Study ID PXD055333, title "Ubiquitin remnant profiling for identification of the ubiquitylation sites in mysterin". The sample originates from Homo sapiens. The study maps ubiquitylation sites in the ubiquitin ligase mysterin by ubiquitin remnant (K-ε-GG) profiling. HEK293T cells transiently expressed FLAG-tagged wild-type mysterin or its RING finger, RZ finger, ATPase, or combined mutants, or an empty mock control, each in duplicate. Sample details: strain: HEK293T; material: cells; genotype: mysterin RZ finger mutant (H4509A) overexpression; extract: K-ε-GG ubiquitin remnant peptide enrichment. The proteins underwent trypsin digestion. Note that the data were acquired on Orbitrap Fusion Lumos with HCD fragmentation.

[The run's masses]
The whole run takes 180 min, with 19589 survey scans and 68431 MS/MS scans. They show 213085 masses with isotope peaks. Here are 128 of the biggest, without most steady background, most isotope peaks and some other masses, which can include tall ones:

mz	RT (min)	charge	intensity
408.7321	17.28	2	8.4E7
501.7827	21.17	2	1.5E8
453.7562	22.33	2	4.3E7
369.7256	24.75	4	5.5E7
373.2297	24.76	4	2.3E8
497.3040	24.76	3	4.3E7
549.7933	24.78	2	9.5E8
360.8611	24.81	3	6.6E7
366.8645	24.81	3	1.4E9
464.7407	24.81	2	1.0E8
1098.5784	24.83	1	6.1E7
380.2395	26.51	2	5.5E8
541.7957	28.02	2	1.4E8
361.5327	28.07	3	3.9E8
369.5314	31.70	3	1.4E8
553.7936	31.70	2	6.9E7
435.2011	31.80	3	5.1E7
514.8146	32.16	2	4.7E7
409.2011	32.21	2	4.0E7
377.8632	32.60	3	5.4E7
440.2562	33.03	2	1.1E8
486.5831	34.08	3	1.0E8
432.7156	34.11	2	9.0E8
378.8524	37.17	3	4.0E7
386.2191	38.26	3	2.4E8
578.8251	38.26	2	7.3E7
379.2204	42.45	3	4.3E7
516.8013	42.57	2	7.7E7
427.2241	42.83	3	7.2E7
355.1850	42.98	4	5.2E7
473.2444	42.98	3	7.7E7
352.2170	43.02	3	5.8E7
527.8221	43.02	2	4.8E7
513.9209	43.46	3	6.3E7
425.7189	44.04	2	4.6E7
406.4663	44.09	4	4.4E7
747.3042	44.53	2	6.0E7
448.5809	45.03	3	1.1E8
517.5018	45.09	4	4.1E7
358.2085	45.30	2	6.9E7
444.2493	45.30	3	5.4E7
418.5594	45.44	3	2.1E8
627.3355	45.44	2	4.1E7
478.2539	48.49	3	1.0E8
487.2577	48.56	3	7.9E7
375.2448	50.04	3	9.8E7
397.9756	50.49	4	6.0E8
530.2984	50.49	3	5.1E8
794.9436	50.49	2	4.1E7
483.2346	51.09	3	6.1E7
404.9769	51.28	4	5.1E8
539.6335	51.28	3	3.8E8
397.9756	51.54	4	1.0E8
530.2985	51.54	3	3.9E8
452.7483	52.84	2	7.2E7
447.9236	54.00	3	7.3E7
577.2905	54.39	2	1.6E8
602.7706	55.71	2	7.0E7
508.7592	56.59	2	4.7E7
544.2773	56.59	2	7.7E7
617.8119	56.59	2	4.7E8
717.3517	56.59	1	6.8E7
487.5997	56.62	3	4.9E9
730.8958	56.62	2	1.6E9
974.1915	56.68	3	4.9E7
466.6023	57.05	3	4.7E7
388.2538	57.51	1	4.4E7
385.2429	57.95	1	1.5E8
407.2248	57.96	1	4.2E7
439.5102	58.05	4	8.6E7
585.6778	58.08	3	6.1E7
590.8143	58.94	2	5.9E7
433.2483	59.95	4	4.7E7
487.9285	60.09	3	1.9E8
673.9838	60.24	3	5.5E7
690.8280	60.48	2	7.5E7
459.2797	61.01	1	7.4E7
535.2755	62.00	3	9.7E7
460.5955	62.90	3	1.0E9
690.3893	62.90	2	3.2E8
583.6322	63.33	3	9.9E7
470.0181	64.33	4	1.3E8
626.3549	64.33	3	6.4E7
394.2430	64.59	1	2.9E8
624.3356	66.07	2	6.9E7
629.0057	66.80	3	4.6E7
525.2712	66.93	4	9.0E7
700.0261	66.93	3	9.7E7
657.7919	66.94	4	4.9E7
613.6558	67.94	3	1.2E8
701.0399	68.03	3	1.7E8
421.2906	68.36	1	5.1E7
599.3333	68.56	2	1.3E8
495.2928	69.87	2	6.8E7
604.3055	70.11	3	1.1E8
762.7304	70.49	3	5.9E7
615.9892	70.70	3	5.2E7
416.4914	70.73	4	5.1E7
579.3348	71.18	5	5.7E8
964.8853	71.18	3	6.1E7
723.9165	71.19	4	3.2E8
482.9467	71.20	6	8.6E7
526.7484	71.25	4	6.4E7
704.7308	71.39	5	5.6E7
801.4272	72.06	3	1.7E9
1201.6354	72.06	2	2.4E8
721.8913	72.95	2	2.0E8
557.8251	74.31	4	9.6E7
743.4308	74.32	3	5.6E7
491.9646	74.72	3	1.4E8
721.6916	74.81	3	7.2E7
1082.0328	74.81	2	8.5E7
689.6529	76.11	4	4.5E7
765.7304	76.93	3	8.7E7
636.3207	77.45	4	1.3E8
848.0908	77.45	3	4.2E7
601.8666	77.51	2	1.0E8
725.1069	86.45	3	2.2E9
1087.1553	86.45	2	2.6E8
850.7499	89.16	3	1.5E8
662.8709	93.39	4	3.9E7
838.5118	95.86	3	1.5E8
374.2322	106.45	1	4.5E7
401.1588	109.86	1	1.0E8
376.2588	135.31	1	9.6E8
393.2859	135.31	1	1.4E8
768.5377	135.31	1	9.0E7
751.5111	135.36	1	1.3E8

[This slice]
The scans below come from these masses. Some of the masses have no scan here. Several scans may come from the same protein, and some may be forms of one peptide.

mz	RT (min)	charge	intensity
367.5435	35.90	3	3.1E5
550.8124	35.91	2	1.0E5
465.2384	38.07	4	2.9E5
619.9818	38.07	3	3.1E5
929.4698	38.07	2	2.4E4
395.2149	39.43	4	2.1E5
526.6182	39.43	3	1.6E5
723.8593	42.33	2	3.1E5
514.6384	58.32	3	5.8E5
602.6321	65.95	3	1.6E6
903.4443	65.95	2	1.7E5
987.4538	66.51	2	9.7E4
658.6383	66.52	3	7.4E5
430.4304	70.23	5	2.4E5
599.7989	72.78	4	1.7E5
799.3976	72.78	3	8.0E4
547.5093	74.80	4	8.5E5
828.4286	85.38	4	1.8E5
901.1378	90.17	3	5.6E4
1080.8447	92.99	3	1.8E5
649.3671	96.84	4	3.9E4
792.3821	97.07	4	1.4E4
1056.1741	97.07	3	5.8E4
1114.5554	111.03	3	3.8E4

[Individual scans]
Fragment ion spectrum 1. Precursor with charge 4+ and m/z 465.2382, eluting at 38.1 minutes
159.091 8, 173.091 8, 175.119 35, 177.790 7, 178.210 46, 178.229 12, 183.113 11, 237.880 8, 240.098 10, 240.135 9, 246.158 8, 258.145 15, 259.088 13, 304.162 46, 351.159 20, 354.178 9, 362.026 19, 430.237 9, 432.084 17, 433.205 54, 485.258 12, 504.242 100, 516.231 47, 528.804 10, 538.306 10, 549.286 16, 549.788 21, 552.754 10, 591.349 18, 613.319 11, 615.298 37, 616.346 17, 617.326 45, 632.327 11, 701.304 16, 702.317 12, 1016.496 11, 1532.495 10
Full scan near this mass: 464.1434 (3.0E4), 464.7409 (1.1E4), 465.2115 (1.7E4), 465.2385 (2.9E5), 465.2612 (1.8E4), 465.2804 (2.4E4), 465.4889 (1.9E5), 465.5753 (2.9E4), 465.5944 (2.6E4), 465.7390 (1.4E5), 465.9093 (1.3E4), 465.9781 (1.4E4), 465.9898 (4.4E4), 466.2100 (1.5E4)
Peaks accounted for:
175.119 y1+
304.162 y2+
433.205 y3+
504.242 y4+
617.326 y5+
430.237 y6++
258.145 b2+
516.231 b4+
615.298 b5+
485.258 y7-H2O++
549.286 y8-H2O++
613.319 y9-H2O++
240.135 b2-H2O+
549.788 y8-H2O++ isotope
Possible peptides:
#1 KEEEVQQQK(gg)LAEER: confident

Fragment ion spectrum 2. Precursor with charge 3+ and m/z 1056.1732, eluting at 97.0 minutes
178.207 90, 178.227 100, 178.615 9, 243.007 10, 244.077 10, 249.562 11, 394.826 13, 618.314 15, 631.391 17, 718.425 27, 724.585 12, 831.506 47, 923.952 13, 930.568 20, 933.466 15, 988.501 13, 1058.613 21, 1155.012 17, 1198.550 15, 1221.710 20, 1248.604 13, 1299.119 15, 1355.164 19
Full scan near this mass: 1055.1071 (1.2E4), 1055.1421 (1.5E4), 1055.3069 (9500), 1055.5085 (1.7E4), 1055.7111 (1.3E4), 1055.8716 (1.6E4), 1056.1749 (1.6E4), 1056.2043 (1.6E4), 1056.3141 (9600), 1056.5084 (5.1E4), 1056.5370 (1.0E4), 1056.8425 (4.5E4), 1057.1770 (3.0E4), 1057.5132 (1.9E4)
Peaks accounted for:
631.391 y4+
718.425 y5+
831.506 y6+
930.568 y7+
1221.710 y9+
618.314 b5+
988.501 b8+
923.952 y15-NH3++
Possible peptides:
#1 LLEDFLQEGEEPDEDDAYQVLSTLK(gg)R: probable

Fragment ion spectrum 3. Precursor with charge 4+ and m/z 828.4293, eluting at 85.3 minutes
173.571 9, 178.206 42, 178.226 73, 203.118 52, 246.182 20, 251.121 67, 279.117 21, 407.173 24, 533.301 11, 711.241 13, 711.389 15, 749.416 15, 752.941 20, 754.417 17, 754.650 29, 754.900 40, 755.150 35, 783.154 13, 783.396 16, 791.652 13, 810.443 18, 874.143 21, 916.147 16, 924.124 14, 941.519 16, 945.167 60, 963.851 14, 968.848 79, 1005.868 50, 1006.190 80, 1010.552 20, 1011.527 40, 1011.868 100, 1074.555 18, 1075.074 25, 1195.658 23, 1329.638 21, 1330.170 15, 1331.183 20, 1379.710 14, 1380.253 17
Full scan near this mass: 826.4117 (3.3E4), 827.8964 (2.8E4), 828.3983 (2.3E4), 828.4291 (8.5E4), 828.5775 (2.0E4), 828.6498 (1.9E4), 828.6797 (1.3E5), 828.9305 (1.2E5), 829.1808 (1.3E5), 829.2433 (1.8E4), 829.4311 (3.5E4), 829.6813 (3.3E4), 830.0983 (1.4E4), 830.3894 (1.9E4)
Peaks accounted for:
246.182 y2+
752.941 y12++
810.443 y13++
941.519 y15++
1074.555 y17++
916.147 y22+++
945.167 y23+++
968.848 y24+++
1011.527 y25+++
279.117 b2+
407.173 b3+
1330.170 b21-H2O++
251.121 a2+
1011.868 y25+++ isotope
Possible peptides:
#1 FMQASEDLLKEHYVDLK(gg)DRPFFAGLVK: likely
#2 FMQASEDLLKEHYVDLKDRPFFAGLVK(gg): unlikely
The peaks do not settle the modification site.

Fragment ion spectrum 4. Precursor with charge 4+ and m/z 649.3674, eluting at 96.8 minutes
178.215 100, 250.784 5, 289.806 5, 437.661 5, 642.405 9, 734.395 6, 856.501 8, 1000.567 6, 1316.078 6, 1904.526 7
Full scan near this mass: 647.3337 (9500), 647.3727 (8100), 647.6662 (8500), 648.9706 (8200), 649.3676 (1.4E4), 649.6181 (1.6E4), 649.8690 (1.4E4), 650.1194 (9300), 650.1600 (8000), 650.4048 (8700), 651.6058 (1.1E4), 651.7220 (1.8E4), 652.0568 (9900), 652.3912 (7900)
Peaks accounted for:
642.405 y4+
856.501 y6+
734.395 y11-NH3++
Possible peptides:
#1 WLSPSSILLLQQMLQVDPKK(gg)R: unlikely
#2 WLSPSSILLLQQMLQVDPK(gg)KR: unlikely
The peaks do not settle the modification site.

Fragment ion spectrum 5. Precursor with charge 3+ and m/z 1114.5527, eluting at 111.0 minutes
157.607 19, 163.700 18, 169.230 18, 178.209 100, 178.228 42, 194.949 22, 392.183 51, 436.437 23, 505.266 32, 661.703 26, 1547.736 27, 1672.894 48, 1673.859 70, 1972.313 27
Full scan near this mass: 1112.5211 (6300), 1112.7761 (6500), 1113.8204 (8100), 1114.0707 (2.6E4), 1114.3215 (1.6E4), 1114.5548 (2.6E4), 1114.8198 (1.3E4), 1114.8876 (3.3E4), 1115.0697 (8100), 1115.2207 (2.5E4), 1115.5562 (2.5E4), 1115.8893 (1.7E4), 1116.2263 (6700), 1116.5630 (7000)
Peaks accounted for:
1672.894 y13+
392.183 b3+
505.266 b4+
Possible peptides:
#1 DLYLISQMDSDQFIPIWTVANMEEIK(gg)K: possible
#2 DLYLISQMDSDQFIPIWTVANMEEIKK(gg): unlikely
The peaks do not settle the modification site.

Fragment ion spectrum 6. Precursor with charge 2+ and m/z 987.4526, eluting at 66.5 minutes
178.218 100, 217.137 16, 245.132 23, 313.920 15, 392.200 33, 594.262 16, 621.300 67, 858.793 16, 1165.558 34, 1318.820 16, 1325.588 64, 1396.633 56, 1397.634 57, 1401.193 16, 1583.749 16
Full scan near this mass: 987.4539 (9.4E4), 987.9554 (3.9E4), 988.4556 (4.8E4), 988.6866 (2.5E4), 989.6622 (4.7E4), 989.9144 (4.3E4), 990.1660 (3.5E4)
Peaks accounted for:
621.300 y5+
1165.558 y9+
1325.588 y10+
1396.633 y11+
245.132 b2+
392.200 b3+
217.137 a2+
1397.634 y11+ isotope
Possible peptides:
#1 MLFWAC(cam)STNK(gg)PEGYR: probable

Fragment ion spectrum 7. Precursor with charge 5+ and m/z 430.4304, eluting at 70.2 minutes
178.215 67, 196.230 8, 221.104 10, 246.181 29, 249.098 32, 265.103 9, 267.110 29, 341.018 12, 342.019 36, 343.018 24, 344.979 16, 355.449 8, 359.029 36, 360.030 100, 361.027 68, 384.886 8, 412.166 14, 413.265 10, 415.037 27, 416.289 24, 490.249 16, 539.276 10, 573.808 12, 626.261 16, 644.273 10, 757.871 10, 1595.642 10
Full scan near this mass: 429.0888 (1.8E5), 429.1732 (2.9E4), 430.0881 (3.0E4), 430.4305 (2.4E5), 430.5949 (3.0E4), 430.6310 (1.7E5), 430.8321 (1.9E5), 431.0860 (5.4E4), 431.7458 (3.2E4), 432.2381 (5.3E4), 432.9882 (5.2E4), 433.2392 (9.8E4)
Peaks accounted for:
246.181 y2+
416.289 y4+
267.110 b2+
644.273 b5+
757.871 b11++
249.098 b2-H2O+
412.166 b3-H2O+
626.261 b5-H2O+
Possible peptides:
#1 EHYVDLK(gg)DRPFFAGLVK: probable

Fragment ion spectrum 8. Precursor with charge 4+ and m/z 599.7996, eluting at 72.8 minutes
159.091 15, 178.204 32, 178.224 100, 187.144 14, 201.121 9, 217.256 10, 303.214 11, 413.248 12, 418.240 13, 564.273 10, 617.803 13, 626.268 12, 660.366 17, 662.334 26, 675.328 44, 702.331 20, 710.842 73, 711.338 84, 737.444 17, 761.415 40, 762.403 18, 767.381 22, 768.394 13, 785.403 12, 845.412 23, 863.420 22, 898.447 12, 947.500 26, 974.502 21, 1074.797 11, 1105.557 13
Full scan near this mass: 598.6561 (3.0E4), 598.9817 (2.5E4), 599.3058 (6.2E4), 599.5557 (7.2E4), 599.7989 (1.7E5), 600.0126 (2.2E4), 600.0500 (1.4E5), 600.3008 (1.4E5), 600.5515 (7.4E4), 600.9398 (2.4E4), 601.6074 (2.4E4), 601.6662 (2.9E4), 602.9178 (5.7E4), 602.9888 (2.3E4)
Peaks accounted for:
303.214 y2+
418.240 y3+
660.366 y5+
761.415 y6+
947.500 y7+
1105.557 y9+
617.803 y10++
675.328 y11++
710.842 y12++
767.381 y13++
413.248 b3+
863.420 b7+
702.331 y12-NH3++
845.412 b7-H2O+
159.091 Imm-W
711.338 y12++ isotope
Possible peptides:
#1 GK(gg)LFDSTIADEGTWTLEDRK: confident

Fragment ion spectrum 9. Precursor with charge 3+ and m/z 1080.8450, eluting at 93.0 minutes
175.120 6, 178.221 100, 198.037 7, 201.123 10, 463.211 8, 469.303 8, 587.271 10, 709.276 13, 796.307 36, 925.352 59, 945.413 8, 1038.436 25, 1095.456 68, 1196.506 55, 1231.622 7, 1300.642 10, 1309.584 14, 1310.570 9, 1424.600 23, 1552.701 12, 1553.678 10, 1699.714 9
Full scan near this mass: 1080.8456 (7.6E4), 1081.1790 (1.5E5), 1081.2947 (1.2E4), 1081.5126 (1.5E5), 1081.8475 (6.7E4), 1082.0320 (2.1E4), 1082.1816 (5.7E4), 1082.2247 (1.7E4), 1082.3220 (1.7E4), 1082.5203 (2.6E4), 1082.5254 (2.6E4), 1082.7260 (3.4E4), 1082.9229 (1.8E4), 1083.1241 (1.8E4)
Peaks accounted for:
175.120 y1+
463.211 y3+
709.276 y5+
796.307 y6+
925.352 y7+
1038.436 y8+
1095.456 y9+
1196.506 y10+
1309.584 y11+
1424.600 y12+
1552.701 y13+
1699.714 y14+
587.271 b5+
945.413 b8+
1300.642 b10+
201.123 a2+
Possible peptides:
#1 DLTQEQTEK(gg)LLQFQDLTGIESMDQC(cam)R: confident

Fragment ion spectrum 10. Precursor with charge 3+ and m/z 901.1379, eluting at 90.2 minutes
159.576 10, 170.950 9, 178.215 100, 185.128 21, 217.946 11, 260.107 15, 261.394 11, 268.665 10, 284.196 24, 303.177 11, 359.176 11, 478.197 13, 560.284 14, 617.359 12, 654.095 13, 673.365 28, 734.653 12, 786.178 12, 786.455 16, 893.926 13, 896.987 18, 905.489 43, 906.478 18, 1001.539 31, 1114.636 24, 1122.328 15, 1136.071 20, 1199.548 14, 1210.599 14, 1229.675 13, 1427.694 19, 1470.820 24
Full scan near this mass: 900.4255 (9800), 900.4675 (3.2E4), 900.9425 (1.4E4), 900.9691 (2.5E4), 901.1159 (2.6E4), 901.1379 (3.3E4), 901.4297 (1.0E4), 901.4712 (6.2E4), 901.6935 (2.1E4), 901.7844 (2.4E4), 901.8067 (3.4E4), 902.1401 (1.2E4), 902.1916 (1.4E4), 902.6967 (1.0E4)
Peaks accounted for:
303.177 y2+
560.284 y4+
673.365 y5+
786.455 y6+
1001.539 y8+
1114.636 y9+
1470.820 y11+
905.489 y14++
185.128 b2+
284.196 b3+
896.987 y14-NH3++
260.107 int(MQ)
359.176 int(VMQ)
478.197 int(QAYD)
Possible peptides:
#1 LAVMQAYDPEINK(gg)LNTILQEQR: probable

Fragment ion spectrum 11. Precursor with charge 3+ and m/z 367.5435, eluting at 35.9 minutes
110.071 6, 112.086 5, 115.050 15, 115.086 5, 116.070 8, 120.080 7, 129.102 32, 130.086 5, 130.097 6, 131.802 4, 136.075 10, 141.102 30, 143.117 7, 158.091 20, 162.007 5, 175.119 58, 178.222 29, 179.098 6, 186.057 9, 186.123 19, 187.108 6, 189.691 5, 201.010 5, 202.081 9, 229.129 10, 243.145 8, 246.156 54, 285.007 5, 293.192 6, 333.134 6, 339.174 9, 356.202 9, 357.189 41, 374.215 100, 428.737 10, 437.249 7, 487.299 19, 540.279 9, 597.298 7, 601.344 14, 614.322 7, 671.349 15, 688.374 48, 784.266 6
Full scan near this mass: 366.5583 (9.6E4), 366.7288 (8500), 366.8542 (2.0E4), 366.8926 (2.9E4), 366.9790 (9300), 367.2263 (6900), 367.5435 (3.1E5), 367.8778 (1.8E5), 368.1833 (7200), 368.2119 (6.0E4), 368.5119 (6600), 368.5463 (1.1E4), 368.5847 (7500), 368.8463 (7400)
Peaks accounted for:
175.119 y1+
246.156 y2+
374.215 y3+
487.299 y4+
601.344 y5+
688.374 y6+
614.322 b5+
158.091 y1-NH3+
229.129 y2-NH3+
356.202 y3-H2O+
357.189 y3-NH3+
179.098 y3-NH3++
671.349 y6-NH3+
597.298 b5-NH3+
143.117 a2+
202.081 int(SN)
112.086 Imm-R-NH3
Possible peptides:
#1 LGK(gg)SNIQAR: confident

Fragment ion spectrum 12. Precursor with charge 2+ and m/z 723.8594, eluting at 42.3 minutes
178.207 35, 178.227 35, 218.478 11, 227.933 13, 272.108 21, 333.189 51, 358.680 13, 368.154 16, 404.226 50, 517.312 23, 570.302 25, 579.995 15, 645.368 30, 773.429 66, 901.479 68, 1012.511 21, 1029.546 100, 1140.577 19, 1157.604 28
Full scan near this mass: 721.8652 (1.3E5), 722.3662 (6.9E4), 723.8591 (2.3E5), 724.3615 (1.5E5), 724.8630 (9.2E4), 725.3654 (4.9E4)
Peaks accounted for:
333.189 y3+
404.226 y4+
517.312 y5+
645.368 y6+
773.429 y7+
901.479 y8+
1029.546 y9+
1157.604 y10+
1012.511 y9-NH3+
1140.577 y10-NH3+
570.302 y10-H2O++
272.108 b3-H2O+
Possible peptides:
#1 ASMQQQQQLASAR: confident

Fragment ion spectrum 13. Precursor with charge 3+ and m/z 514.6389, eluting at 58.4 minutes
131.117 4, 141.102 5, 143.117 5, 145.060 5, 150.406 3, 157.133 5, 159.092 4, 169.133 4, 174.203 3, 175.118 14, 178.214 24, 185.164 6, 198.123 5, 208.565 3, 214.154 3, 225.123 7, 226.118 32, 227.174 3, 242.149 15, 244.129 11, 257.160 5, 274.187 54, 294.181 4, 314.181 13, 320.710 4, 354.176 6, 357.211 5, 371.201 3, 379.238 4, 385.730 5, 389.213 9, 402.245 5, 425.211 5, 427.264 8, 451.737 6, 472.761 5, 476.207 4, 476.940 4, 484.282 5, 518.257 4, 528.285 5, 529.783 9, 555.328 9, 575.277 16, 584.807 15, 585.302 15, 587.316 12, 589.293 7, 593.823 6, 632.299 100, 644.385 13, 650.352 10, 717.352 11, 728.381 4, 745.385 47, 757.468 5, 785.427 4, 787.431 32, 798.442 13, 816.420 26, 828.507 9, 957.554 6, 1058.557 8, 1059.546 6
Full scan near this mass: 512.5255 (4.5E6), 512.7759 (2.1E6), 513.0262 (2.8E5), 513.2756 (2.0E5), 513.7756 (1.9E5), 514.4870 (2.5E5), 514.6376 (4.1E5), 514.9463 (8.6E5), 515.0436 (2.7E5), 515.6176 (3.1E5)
Peaks accounted for:
175.118 y1+
402.245 y3+
644.385 y4+
757.468 y5+
379.238 y5++
828.507 y6+
957.554 y7+
314.181 y4-NH3++
Possible peptides:
#1 IKTEIEALK(gg)NLR: probable

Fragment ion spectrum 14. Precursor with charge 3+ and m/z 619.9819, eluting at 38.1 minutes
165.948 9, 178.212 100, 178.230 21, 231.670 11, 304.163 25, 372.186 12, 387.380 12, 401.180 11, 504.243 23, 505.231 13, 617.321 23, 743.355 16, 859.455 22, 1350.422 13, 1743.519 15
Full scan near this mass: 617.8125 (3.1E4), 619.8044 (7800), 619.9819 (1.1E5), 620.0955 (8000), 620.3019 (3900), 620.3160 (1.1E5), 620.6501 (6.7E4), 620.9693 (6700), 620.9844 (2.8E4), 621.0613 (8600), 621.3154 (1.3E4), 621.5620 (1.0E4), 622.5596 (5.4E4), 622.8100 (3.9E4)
Same neutral mass as scan 1, at another charge and at about the same time. The peaks in common include that scan's y2+, y4+ and y5+.
Peaks accounted for:
304.163 y2+
504.243 y4+
617.321 y5+
859.455 y6+
743.355 b6+
372.186 b6++
Possible peptides:
#1 KEEEVQQQK(gg)LAEER: probable

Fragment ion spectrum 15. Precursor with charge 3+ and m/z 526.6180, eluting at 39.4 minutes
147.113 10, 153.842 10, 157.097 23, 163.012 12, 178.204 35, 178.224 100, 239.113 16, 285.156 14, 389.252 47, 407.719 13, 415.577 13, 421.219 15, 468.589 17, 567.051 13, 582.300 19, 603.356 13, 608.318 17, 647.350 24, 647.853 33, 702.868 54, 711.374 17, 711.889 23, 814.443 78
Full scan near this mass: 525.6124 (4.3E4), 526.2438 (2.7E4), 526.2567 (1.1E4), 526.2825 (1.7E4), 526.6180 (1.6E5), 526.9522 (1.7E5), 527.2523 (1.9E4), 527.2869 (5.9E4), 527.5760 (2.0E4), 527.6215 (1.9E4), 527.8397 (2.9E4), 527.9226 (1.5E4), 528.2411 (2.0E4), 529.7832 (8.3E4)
Peaks accounted for:
147.113 y1+
389.252 y2+
603.356 y4+
814.443 y6+
407.719 y6++
647.350 y10++
711.374 y11++
157.097 b2+
285.156 b3+
582.300 y9-NH3++
702.868 y11-NH3++
239.113 int(TH)
647.853 y10++ isotope
Possible peptides:
#1 GVQLQTHPNVDK(gg)K: confident

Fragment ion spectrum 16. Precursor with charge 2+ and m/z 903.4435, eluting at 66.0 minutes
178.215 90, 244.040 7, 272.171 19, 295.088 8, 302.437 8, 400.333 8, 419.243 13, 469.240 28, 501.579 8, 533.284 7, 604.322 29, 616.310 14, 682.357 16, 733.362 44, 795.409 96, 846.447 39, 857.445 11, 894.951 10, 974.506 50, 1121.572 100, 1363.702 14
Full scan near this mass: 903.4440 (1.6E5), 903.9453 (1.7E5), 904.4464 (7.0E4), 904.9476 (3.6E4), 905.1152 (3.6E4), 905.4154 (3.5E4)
Peaks accounted for:
272.171 y2+
419.243 y3+
533.284 y4+
604.322 y5+
733.362 y6+
846.447 y7+
974.506 y8+
1121.572 y9+
1363.702 y10+
682.357 y10++
795.409 y12++
469.240 int(PEK(gg))
616.310 int(PEK(gg)F)
Possible peptides:
#1 ESPEK(gg)FQIEANFPR: confident

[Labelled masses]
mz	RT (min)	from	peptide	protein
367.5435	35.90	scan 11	LGK(gg)SNIQAR	CHTOP
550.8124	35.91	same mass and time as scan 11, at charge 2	LGK(gg)SNIQAR	CHTOP
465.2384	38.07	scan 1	KEEEVQQQK(gg)LAEER	FAF2
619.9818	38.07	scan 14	KEEEVQQQK(gg)LAEER	FAF2
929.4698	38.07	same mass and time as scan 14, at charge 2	KEEEVQQQK(gg)LAEER	FAF2
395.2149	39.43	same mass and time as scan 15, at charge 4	GVQLQTHPNVDK(gg)K	ARCN1
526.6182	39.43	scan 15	GVQLQTHPNVDK(gg)K	ARCN1
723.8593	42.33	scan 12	ASMQQQQQLASAR	CHTOP
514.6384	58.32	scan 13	IKTEIEALK(gg)NLR	MELK
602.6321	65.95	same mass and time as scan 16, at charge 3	ESPEK(gg)FQIEANFPR	FAF2
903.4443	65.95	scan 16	ESPEK(gg)FQIEANFPR	FAF2
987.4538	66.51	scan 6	MLFWAC(cam)STNK(gg)PEGYR	FAF2
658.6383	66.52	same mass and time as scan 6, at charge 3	MLFWAC(cam)STNK(gg)PEGYR	FAF2
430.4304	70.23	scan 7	EHYVDLK(gg)DRPFFAGLVK	NME2 (or a close relative)
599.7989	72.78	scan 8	GK(gg)LFDSTIADEGTWTLEDRK	NUDCD2
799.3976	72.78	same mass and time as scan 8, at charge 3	GK(gg)LFDSTIADEGTWTLEDRK	NUDCD2
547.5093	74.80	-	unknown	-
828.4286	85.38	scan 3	FMQASEDLLKEHYVDLK(gg)DRPFFAGLVK (site uncertain)	NME2 (or a close relative)
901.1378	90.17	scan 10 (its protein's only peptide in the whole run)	LAVMQAYDPEINK(gg)LNTILQEQR	TRIM13 (rests on one peptide)
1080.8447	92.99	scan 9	DLTQEQTEK(gg)LLQFQDLTGIESMDQC(cam)R	FAF2
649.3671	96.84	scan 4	WLSPSSILLLQQMLQVDPKK(gg)R (only a guess)	MELK, if the peptide is right
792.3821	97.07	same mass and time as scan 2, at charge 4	LLEDFLQEGEEPDEDDAYQVLSTLK(gg)R	STAG2
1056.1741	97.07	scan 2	LLEDFLQEGEEPDEDDAYQVLSTLK(gg)R	STAG2
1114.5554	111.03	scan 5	DLYLISQMDSDQFIPIWTVANMEEIK(gg)K (uncertain)	LARP4, if the peptide is right

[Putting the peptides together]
- Scans 1, 6, 9, 14 and 16: 4 peptides of FAS-associated factor 2 (FAF2, Q96CS3). These scans cover residues 8-33, 206-220, 321-334 and 396-409 of its 445 residues.
- Scans 3 and 7: 2 peptides of Isoform 3 of Nucleoside diphosphate kinase B (NME2, P22392-2). These scans cover residues 40-66 of its 267 residues. Each could also come from a close relative.
- Scans 11 and 12: 2 peptides of Chromatin target of PRMT1 protein (CHTOP, Q9Y3Y2). These scans cover residues 39-51 and 79-87 of its 248 residues.